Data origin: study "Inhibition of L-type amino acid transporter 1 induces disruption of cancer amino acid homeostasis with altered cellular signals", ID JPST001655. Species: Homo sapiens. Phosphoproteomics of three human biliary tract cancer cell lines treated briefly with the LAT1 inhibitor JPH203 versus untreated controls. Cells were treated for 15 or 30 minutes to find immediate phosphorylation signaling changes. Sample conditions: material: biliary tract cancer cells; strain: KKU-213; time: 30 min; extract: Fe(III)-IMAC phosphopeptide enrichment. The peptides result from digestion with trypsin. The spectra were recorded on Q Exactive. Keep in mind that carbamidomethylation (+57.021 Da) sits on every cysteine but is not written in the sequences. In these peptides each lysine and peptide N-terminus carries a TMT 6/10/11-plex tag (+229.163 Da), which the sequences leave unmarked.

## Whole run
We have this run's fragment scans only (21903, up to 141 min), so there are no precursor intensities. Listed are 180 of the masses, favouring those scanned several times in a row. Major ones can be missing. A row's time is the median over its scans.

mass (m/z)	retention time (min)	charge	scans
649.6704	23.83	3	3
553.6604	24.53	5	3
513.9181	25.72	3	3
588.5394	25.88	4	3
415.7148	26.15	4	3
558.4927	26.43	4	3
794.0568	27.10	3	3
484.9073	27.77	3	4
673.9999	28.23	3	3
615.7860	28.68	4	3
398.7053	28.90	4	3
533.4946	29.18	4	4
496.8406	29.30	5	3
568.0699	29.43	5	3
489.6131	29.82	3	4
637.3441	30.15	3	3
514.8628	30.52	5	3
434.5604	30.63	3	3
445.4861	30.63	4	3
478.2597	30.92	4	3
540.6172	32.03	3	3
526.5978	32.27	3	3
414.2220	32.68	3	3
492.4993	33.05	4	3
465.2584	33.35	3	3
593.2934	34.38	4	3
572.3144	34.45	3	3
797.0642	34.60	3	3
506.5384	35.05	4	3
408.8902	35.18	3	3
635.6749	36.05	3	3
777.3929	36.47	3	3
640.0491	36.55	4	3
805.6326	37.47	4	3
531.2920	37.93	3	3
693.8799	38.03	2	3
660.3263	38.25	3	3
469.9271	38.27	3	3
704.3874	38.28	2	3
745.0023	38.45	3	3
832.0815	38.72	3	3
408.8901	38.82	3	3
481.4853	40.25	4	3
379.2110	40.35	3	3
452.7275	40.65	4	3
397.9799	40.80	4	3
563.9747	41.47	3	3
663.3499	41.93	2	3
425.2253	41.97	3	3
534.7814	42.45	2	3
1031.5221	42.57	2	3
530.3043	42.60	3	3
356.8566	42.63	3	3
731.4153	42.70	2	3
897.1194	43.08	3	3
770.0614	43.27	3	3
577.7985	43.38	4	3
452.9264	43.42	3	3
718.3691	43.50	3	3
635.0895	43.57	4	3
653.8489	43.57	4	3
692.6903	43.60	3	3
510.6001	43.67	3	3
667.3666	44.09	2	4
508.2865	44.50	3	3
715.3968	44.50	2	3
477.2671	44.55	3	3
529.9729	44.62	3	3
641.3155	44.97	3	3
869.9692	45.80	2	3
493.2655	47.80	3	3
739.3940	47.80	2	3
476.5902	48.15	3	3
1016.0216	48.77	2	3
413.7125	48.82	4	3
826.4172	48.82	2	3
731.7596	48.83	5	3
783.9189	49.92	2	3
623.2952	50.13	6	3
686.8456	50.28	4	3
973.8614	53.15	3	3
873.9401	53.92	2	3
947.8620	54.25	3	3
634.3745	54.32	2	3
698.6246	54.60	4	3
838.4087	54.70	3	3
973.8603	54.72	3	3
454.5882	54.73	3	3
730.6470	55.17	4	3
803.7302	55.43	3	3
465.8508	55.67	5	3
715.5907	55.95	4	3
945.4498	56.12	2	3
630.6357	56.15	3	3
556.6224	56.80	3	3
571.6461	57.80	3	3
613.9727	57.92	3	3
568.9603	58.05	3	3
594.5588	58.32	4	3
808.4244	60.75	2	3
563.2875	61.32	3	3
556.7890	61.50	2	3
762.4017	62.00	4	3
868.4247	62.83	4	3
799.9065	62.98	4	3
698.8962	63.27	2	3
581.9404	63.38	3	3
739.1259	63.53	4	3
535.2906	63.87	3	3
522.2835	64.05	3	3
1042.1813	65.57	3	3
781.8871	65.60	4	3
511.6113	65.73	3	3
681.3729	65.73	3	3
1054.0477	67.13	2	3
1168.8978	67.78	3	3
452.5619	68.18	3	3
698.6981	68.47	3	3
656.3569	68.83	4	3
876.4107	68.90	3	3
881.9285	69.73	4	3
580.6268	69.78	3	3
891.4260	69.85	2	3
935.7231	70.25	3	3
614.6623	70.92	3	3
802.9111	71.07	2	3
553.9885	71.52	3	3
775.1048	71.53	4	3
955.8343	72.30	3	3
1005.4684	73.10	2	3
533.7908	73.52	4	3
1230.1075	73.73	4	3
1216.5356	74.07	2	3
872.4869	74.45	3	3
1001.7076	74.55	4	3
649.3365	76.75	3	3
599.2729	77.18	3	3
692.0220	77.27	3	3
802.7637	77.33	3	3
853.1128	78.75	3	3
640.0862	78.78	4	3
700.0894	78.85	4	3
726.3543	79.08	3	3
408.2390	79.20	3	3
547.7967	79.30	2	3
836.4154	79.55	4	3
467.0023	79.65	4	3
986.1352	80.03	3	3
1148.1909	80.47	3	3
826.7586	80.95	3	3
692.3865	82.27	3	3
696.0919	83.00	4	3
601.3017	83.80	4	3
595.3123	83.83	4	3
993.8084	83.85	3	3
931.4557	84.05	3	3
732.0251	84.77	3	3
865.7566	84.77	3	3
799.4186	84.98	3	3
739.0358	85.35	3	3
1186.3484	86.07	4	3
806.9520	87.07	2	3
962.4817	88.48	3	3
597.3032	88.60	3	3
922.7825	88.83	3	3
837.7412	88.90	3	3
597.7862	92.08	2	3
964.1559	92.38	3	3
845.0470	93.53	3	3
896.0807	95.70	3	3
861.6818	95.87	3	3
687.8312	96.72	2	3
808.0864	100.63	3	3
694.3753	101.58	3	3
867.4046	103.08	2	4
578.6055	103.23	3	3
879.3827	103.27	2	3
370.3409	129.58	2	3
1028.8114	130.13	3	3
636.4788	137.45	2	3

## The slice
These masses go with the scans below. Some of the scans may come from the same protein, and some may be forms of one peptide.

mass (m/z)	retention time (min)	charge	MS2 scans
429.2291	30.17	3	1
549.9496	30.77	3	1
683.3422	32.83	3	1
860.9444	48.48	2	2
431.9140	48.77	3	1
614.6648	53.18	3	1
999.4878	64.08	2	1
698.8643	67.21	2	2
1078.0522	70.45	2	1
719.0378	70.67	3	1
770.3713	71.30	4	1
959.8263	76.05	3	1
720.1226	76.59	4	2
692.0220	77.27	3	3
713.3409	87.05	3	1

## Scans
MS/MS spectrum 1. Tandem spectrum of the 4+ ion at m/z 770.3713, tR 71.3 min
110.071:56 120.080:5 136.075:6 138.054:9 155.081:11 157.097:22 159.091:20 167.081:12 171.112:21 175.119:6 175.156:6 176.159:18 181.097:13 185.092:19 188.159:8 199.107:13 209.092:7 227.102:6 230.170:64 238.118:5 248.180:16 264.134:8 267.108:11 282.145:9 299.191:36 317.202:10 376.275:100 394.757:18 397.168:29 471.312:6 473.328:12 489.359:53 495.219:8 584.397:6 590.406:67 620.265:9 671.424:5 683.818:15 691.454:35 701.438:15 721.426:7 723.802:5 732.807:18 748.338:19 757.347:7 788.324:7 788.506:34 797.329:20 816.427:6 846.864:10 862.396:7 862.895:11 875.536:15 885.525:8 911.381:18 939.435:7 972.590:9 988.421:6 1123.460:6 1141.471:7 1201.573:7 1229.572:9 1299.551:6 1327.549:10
Top hit: S(ph)PGSGSQSSGWHEVEPGMPSPTTLK, near certain, 98%
Matched peaks:
* 110.071 = imm(H)
* 155.081 = internal-PG
* 157.097 = internal-PS-CO
* 159.091 = imm(W)
* 167.081 = internal-PS-H2O
* 171.112 = internal-PT-CO
* 181.097 = internal-PT-H2O
* 185.092 = internal-PS
* 199.107 = internal-PT
* 209.092 = internal-EP-H2O
* 227.102 = internal-EP
* 230.170 = tag ion
* 264.134 = internal-PSP-H2O
* 267.108 = internal-HE
* 282.145 = internal-PSP
* 376.275 = y1
* 394.757 = y5^2
* 397.168 = b1
* 489.359 = y2
* 495.219 = internal-HEVE
* 590.406 = y3
* 620.265 = b4-H2O
* 683.818 = b12-H3PO4^2
* 691.454 = y4
* 723.802 = b12-H2O^2
* 732.807 = b12^2
* 748.338 = b13-H3PO4^2
* 788.324 = b13-H2O^2
* 788.506 = y5
* 797.329 = b13^2
* 846.864 = b14^2
* 862.396 = b15-H3PO4^2
* 862.895 = b15-H3PO4^2 13C
* 875.536 = y6
* 911.381 = b15^2
* 939.435 = b17-H3PO4^2
* 972.590 = y7
* 988.421 = b17^2
* 1123.460 = b10-H2O
* 1141.471 = b10
* 1229.572 = b11-H3PO4
* 1299.551 = a11
* 1327.549 = b11

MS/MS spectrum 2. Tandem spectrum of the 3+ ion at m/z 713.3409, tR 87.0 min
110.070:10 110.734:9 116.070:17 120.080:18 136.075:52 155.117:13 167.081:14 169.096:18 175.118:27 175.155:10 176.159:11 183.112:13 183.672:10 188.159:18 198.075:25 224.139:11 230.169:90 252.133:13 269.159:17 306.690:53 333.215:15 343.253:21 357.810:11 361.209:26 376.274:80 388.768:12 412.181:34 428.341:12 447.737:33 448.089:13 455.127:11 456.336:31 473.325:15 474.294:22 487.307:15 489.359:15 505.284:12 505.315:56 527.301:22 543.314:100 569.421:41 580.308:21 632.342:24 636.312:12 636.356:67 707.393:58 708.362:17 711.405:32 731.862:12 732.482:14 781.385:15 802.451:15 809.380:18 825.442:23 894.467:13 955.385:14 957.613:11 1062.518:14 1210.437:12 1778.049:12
Top hit: MLS(ph)PANS(ph)LDIAMEK, near certain, 99%
Matched peaks:
* 230.169 = tag ion
* 333.215 = a1
* 361.209 = b1
* 376.274 = y1
* 474.294 = b2
* 487.307 = y2-H2O
* 505.315 = y2
* 543.314 = b3-H3PO4
* 636.356 = y3
* 707.393 = y4
* 711.405 = b5-H3PO4
* 781.385 = a5
* 809.380 = b5
* 825.442 = b6-H3PO4

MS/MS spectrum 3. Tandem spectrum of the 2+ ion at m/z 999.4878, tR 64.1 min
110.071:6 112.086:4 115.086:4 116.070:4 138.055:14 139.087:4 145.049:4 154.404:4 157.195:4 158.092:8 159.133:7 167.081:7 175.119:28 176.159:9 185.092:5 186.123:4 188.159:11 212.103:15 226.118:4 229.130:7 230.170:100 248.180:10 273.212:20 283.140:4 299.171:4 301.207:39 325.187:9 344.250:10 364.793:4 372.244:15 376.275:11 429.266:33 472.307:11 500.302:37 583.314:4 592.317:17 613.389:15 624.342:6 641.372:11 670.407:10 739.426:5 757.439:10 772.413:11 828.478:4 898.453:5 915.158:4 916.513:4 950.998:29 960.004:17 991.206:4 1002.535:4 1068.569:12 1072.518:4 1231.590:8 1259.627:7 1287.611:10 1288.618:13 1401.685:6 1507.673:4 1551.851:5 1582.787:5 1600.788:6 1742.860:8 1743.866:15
Top hit: AAGALGSASSGS(ph)MPNLAAR, very likely, 95%
Matched peaks:
* 112.086 = imm(R-NH3)
* 158.092 = y1-NH3
* 175.119 = y1
* 212.103 = internal-PN
* 229.130 = y2-NH3
* 230.170 = tag ion
* 273.212 = a1
* 299.171 = internal-NLA
* 301.207 = b1
* 325.187 = internal-PNL
* 344.250 = a2
* 372.244 = b2
* 429.266 = b3
* 472.307 = a4
* 500.302 = b4
* 613.389 = b5
* 624.342 = y6-NH3
* 641.372 = y6
* 670.407 = b6
* 739.426 = b7-H2O
* 757.439 = b7
* 772.413 = y7
* 828.478 = b8
* 898.453 = y9-H3PO4
* 1002.535 = b10
* 1072.518 = y11-H3PO4
* 1259.627 = b13-H3PO4
* 1287.611 = y14-H3PO4
* 1288.618 = y14-H3PO4 13C

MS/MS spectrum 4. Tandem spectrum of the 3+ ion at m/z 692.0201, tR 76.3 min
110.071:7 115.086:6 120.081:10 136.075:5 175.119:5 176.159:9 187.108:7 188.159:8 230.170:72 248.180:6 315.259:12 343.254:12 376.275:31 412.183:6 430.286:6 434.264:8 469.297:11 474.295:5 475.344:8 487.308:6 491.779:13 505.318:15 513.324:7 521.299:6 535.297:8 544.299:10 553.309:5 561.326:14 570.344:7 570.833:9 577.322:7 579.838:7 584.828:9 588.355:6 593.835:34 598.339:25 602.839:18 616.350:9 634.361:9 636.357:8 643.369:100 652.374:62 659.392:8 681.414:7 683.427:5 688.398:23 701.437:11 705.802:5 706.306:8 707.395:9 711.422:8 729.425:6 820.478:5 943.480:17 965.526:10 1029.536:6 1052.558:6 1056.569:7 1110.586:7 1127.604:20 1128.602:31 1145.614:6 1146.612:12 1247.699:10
Against scan 2, the neutral mass is about 63.96 Da lighter. Shared peaks include scan 2's y1, y2, y3 and y4.
Top hit: M(ox)LSPANS(ph)LDIAMEK, likely, 65%; M(ox)LS(ph)PANSLDIAMEK, long shot, 15%
Matched peaks (top candidate):
* 230.170 = tag ion
* 376.275 = y1
* 487.308 = y2-H2O
* 505.318 = y2
* 513.324 = b3-CH4SO
* 577.322 = b3
* 636.357 = y3
* 681.414 = b5-CH4SO
* 707.395 = y4
* 820.478 = y5

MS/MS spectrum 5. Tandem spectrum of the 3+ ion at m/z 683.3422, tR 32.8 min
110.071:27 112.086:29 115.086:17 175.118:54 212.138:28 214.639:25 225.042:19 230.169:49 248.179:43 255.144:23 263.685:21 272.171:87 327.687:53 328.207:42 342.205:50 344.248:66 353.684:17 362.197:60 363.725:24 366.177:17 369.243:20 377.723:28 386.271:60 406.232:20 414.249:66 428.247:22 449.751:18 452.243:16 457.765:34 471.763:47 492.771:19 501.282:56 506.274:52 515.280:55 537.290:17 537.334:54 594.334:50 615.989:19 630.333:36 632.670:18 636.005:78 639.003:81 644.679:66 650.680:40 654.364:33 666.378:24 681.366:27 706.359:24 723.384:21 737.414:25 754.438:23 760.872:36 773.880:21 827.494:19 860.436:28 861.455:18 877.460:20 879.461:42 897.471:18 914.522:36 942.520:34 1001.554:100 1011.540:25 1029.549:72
Top hit: RPAEATSSPTS(ph)PERPR, very likely, 95%
Matched peaks:
* 112.086 = imm(R-NH3)
* 175.118 = y1
* 214.639 = y3^2
* 230.169 = tag ion
* 255.144 = y2-NH3
* 272.171 = y2
* 327.687 = y5^2
* 342.205 = b4^2
* 362.197 = y6-H3PO4^2
* 377.723 = b5^2
* 386.271 = b1
* 428.247 = b6^2
* 471.763 = b7^2
* 506.274 = b8-H2O^2
* 515.280 = b8^2
* 537.334 = b3-NH3
* 650.680 = precursor-H3PO4^3
* 654.364 = y5
* 666.378 = b4-NH3
* 723.384 = y6-H3PO4
* 737.414 = b5-NH3
* 754.438 = b5
* 914.522 = a7
* 942.520 = b7
* 1001.554 = a8
* 1011.540 = b8-H2O
* 1029.549 = b8

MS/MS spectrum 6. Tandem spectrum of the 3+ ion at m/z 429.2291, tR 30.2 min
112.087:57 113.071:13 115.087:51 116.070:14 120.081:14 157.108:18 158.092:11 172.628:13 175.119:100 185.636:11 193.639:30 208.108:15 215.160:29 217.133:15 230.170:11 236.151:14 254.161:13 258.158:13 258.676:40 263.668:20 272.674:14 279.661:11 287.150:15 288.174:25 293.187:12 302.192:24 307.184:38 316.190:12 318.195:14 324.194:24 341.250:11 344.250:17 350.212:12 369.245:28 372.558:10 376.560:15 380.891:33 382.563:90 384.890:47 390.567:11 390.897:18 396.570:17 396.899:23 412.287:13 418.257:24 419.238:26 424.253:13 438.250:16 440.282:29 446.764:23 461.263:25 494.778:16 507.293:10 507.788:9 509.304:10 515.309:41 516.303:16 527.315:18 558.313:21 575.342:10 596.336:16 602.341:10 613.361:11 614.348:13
Top hit: RASS(ph)PFRR, toss-up, 60%
Matched peaks:
* 112.087 = imm(R-NH3)
* 120.081 = imm(F)
* 157.108 = y1-H2O
* 158.092 = y1-NH3
* 175.119 = y1
* 193.639 = b1^2
* 230.170 = tag ion
* 263.668 = b3-H2O^2
* 272.674 = b3^2
* 279.661 = y4-NH3^2
* 288.174 = y4^2
* 307.184 = b4-H3PO4^2
* 396.570 = precursor-H3PO4^3
* 440.282 = b2-NH3
* 461.263 = y3-NH3
* 507.293 = b7-H3PO4^2
* 527.315 = b3-NH3
* 558.313 = y4-NH3
* 575.342 = y4
* 613.361 = b4-H3PO4

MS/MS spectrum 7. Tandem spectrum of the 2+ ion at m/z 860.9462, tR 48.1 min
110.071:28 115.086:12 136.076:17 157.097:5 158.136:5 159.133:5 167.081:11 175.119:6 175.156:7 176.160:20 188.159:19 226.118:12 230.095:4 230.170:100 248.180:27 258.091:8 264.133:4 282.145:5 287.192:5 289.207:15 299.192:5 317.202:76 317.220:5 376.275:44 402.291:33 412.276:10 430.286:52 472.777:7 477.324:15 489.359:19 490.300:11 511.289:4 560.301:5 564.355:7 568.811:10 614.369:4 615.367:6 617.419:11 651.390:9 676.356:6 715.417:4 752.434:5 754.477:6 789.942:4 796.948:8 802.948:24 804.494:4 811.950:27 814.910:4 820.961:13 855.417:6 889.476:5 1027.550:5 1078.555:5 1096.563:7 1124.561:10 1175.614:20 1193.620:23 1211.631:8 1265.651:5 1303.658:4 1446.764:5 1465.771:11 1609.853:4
Top hit: SLPSTS(ph)STSSTK, toss-up, 55%; SLPSTSS(ph)TSSTK, long shot, 35%
Matched peaks (top candidate):
* 230.170 = tag ion
* 289.207 = a1
* 317.202 = b1
* 376.275 = y1
* 402.291 = a2
* 412.276 = b2-H2O
* 430.286 = b2
* 477.324 = y2
* 564.355 = y3
* 614.369 = b4
* 651.390 = y4
* 715.417 = b5
* 752.434 = y5
* 811.950 = precursor-H3PO4^2
* 1096.563 = y9-H3PO4
* 1193.620 = y10-H3PO4

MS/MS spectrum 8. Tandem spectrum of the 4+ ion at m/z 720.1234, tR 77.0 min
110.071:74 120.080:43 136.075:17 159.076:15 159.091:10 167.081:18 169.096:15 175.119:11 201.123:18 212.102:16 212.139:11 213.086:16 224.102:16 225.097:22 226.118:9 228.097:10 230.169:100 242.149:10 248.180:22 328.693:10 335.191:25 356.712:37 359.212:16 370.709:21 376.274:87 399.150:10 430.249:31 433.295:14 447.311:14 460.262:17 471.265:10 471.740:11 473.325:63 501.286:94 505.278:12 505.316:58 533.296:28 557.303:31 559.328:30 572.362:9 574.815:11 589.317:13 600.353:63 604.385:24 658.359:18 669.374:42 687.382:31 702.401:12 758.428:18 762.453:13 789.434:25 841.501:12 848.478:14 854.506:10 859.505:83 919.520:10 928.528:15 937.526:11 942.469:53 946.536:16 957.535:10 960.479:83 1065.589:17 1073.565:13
Top hit: EAAVSASDILQESAIHS(ph)PGTVEK, very likely, 95%
Matched peaks:
* 110.071 = imm(H)
* 159.076 = internal-SA
* 201.123 = internal-TV
* 230.169 = tag ion
* 242.149 = internal-LQ
* 359.212 = b1
* 376.274 = y1
* 430.249 = b2
* 501.286 = b3
* 505.316 = y2
* 533.296 = y8-H3PO4^2
* 572.362 = a4
* 600.353 = b4
* 604.385 = y3
* 669.374 = b5-H2O
* 687.382 = b5
* 758.428 = b6
* 762.453 = y5
* 841.501 = y6-H2O
* 859.505 = y6
* 928.528 = y7-H3PO4
* 942.469 = b8-H2O
* 960.479 = b8
* 1065.589 = y8-H3PO4
* 1073.565 = b9

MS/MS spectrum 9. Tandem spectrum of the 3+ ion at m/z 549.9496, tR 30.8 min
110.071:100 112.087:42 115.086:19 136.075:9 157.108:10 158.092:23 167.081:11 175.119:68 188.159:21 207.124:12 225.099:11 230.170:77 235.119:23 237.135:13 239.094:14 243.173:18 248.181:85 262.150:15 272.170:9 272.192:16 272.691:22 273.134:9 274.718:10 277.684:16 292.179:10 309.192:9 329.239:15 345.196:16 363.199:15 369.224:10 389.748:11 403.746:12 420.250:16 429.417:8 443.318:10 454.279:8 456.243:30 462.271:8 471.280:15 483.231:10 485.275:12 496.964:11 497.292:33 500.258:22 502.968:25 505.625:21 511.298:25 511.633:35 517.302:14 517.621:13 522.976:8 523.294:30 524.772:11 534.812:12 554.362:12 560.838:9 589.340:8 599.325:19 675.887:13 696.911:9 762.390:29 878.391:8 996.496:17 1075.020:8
Top hit: VRS(ph)PHYVHSTR, near certain, 99%
Matched peaks:
* 110.071 = imm(H)
* 112.087 = imm(R-NH3)
* 136.075 = imm(Y)
* 157.108 = y1-H2O
* 158.092 = y1-NH3
* 175.119 = y1
* 230.170 = tag ion
* 243.173 = b2^2
* 277.684 = b3-H3PO4^2
* 329.239 = b1
* 363.199 = y3
* 483.231 = y4-NH3
* 500.258 = y4
* 554.362 = b3-H3PO4
* 599.325 = y5
* 762.390 = y6
* 996.496 = y8

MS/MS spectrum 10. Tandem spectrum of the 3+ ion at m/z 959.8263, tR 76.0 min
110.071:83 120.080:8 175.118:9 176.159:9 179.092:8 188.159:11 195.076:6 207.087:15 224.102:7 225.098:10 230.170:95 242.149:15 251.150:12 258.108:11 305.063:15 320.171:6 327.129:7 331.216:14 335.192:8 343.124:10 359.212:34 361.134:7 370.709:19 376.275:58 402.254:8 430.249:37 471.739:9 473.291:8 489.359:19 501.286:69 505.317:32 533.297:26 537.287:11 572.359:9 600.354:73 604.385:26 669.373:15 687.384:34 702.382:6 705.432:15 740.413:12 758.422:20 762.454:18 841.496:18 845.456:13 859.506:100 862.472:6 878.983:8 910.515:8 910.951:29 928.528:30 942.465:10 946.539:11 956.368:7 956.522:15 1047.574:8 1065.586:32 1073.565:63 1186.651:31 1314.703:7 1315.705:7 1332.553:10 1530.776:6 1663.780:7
The same neutral mass as scan 8, at another charge. Shared peaks include scan 8's b5, b6, b9, y1, y2, y3, y5 and y6.
Top hit: EAAVSASDILQESAIHS(ph)PGTVEK, near certain, 99%
Matched peaks:
* 110.071 = imm(H)
* 230.170 = tag ion
* 242.149 = internal-LQ
* 251.150 = internal-IH
* 258.108 = internal-QE
* 305.063 = internal-HS(ph)
* 331.216 = a1
* 359.212 = b1
* 361.134 = internal-SASD
* 376.275 = y1
* 402.254 = a2
* 430.249 = b2
* 473.291 = a3
* 501.286 = b3
* 505.317 = y2
* 533.297 = y8-H3PO4^2
* 572.359 = a4
* 600.354 = b4
* 604.385 = y3
* 669.373 = b5-H2O
* 687.384 = b5
* 705.432 = y4
* 740.413 = b6-H2O
* 758.422 = b6
* 762.454 = y5
* 841.496 = y6-H2O
* 845.456 = b7
* 859.506 = y6
* 910.515 = y15-H3PO4^2
* 928.528 = y7-H3PO4
* 942.465 = b8-H2O
* 1065.586 = y8-H3PO4
* 1073.565 = b9
* 1186.651 = b10
* 1314.703 = b11
* 1315.705 = b11 13C
* 1530.776 = b13

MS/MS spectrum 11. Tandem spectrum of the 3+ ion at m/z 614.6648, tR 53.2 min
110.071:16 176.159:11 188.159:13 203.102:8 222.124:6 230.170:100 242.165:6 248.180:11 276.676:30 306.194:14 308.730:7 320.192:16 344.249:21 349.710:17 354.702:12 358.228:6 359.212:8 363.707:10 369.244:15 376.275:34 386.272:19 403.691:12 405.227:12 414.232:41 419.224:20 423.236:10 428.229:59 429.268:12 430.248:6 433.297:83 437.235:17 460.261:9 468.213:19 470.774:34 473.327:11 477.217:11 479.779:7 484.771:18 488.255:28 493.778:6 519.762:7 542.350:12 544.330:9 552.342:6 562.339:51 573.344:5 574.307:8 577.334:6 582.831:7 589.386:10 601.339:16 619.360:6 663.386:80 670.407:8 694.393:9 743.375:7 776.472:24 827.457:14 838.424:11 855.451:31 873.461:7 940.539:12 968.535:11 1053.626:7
Top hit: RPS(ph)SSEIITEGK, very likely, 90%; RPSS(ph)SEIITEGK, long shot, 5%
Matched peaks (top candidate):
* 230.170 = tag ion
* 242.165 = b2^2
* 276.676 = b3-H3PO4^2
* 320.192 = b4-H3PO4^2
* 363.707 = b5-H3PO4^2
* 376.275 = y1
* 386.272 = b1
* 403.691 = b5-H2O^2
* 428.229 = b6-H3PO4^2
* 433.297 = y2
* 468.213 = b6-H2O^2
* 477.217 = b6^2
* 484.771 = b7-H3PO4^2
* 544.330 = y3-H2O
* 552.342 = b3-H3PO4
* 562.339 = y3
* 663.386 = y4
* 776.472 = y5
* 855.451 = b6-H3PO4
* 968.535 = b7-H3PO4

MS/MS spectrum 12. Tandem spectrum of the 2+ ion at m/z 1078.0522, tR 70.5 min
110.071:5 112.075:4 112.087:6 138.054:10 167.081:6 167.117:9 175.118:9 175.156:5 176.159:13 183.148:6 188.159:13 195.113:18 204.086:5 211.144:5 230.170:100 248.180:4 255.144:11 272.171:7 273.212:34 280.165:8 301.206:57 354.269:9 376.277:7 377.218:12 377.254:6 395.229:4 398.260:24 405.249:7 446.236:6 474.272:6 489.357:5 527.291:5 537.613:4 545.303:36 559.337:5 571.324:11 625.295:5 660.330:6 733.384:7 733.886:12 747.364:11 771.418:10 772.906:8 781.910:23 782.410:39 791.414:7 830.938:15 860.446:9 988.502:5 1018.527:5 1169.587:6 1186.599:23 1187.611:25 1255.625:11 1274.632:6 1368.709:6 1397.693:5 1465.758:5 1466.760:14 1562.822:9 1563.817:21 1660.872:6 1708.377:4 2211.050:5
Top hit: APPPPIS(ph)PTQLSDVSSPR, near certain, 99%
Matched peaks:
* 112.087 = imm(R-NH3)
* 175.118 = y1
* 230.170 = tag ion
* 255.144 = y2-NH3
* 272.171 = y2
* 273.212 = a1
* 301.206 = b1
* 398.260 = b2
* 405.249 = internal-PPPI
* 446.236 = y4
* 527.291 = y5-H2O
* 545.303 = y5
* 660.330 = y6
* 733.384 = y14-H3PO4^2
* 733.886 = y14-H3PO4^2 13C
* 747.364 = y7
* 781.910 = y15-H3PO4^2
* 782.410 = y15-H3PO4^2 13C
* 860.446 = y8
* 988.502 = y9
* 1169.587 = y11-NH3
* 1186.599 = y11
* 1187.611 = y11 13C
* 1255.625 = y12-H3PO4
* 1368.709 = y13-H3PO4
* 1465.758 = y14-H3PO4
* 1562.822 = y15-H3PO4

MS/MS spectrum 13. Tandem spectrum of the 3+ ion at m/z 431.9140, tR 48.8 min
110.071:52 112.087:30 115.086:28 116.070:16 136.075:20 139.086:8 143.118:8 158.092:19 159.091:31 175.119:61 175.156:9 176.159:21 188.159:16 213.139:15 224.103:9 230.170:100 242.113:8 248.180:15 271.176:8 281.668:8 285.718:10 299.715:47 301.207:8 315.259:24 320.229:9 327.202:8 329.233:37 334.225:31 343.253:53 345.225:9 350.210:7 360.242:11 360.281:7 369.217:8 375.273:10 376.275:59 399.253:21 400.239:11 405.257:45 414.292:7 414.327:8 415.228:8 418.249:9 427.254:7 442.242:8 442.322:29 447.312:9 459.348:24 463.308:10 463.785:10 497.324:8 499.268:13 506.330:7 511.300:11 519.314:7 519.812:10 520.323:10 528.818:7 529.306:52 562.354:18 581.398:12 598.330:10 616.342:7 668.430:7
Top hit: LVRS(ph)PSGLR, near certain, 99%
Matched peaks:
* 112.087 = imm(R-NH3)
* 158.092 = y1-NH3
* 175.119 = y1
* 224.103 = internal-PSG-H2O
* 230.170 = tag ion
* 242.113 = internal-PSG
* 271.176 = y2-NH3
* 299.715 = b3^2
* 315.259 = a1
* 334.225 = b4-H3PO4^2
* 343.253 = b1
* 345.225 = y3
* 399.253 = precursor-H3PO4^3
* 414.327 = a2
* 415.228 = y4-NH3
* 427.254 = y8-H3PO4^2
* 442.322 = b2
* 511.300 = y5-H2O
* 529.306 = y5
* 581.398 = b3-NH3
* 598.330 = y6-H3PO4

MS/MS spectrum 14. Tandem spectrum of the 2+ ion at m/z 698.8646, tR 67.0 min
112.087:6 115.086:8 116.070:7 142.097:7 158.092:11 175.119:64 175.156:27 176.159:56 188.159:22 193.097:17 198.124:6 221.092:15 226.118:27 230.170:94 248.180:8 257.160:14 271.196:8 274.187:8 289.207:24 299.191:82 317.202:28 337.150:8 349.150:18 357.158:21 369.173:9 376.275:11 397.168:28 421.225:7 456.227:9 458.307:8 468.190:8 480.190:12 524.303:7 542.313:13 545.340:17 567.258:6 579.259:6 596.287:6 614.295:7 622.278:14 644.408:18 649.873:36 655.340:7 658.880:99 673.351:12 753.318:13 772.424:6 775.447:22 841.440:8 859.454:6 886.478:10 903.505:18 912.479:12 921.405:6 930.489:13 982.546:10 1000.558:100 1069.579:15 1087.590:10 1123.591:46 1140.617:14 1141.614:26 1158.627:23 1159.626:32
Top hit: S(ph)PQMVSAIVR, near certain, 99%
Matched peaks:
* 112.087 = imm(R-NH3)
* 158.092 = y1-NH3
* 175.119 = y1
* 230.170 = tag ion
* 257.160 = y2-NH3
* 274.187 = y2
* 357.158 = internal-PQM
* 369.173 = a1
* 397.168 = b1
* 456.227 = internal-PQMV
* 458.307 = y4
* 524.303 = b3-H3PO4
* 545.340 = y5
* 614.295 = internal-PQMVSA
* 622.278 = b3
* 644.408 = y6
* 649.873 = precursor-H3PO4^2
* 655.340 = b4-H3PO4
* 753.318 = b4
* 775.447 = y7
* 841.440 = b6-H3PO4
* 886.478 = y8-NH3
* 903.505 = y8
* 912.479 = b7-H3PO4
* 921.405 = b6-H2O
* 982.546 = y9-H2O
* 1000.558 = y9

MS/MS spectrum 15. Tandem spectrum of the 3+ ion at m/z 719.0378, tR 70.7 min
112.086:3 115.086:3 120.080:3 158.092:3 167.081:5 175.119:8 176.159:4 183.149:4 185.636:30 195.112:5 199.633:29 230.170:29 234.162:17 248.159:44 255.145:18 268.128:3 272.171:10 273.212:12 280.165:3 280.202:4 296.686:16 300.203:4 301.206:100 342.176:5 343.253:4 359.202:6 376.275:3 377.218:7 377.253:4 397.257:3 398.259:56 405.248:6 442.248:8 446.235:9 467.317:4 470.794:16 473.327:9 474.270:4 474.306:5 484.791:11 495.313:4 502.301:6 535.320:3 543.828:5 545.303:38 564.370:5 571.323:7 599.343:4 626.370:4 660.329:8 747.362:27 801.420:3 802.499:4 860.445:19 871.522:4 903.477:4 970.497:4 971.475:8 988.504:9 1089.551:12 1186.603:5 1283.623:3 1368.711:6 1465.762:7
Same neutral mass as scan 12, in a different charge state and at about the same time. Recurring here: scan 12's y2, y4, y5, y6, y7, y8, y9 and y11.
Top hit: APPPPIS(ph)PTQLSDVSSPR, near certain, 99%
Matched peaks:
* 112.086 = imm(R-NH3)
* 158.092 = y1-NH3
* 175.119 = y1
* 195.112 = internal-PP
* 230.170 = tag ion
* 255.145 = y2-NH3
* 272.171 = y2
* 273.212 = a1
* 301.206 = b1
* 342.176 = y3-NH3
* 359.202 = y3
* 398.259 = b2
* 405.248 = internal-PPPI
* 446.235 = y4
* 467.317 = a3
* 495.313 = b3
* 502.301 = internal-PPPPI
* 545.303 = y5
* 660.329 = y6
* 747.362 = y7
* 802.499 = b6
* 860.445 = y8
* 871.522 = b7-H3PO4
* 970.497 = y9-H2O
* 971.475 = y9-NH3
* 988.504 = y9
* 1089.551 = y10
* 1186.603 = y11
* 1368.711 = y13-H3PO4
* 1465.762 = y14-H3PO4

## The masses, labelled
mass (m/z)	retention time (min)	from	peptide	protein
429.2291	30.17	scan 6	RASS(ph)PFRR (uncertain)	NOLC1, if the peptide is right
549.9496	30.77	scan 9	VRS(ph)PHYVHSTR	FRMD4A
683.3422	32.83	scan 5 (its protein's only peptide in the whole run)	RPAEATSSPTS(ph)PERPR	MMTAG2 (rests on one peptide)
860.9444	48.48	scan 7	SLPSTS(ph)STSSTK (site uncertain)	NFIA
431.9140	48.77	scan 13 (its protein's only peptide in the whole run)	LVRS(ph)PSGLR	ZFYVE21 (rests on one peptide)
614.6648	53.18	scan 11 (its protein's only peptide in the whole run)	RPS(ph)SSEIITEGK (site uncertain)	SENP7 (rests on one peptide)
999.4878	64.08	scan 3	AAGALGSASSGS(ph)MPNLAAR	FRMD4A
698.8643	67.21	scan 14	S(ph)PQMVSAIVR	CTNNB1
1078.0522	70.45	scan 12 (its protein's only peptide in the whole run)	APPPPIS(ph)PTQLSDVSSPR	RAI14 (rests on one peptide)
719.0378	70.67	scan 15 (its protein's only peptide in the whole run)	APPPPIS(ph)PTQLSDVSSPR	RAI14 (rests on one peptide)
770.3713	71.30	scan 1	S(ph)PGSGSQSSGWHEVEPGMPSPTTLK	NFIA
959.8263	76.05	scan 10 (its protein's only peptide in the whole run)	EAAVSASDILQESAIHS(ph)PGTVEK	CUSTOS (rests on one peptide)
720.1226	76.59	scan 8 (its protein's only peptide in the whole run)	EAAVSASDILQESAIHS(ph)PGTVEK	CUSTOS (rests on one peptide)
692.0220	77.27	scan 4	M(ox)LSPANS(ph)LDIAMEK (site uncertain)	HIVEP1
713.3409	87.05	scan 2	MLS(ph)PANS(ph)LDIAMEK	HIVEP1

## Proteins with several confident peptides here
- Scans 1 and 7: 2 peptides of Nuclear factor 1 A-type (NFIA, Q12857). These scans cover residues 265-276 and 300-324 of its 509 residues.
- Scans 3 and 9: 2 peptides of FERM domain-containing protein 4A (FRMD4A, Q9P2Q2). These scans cover residues 679-689 and 789-807 of its 1039 residues.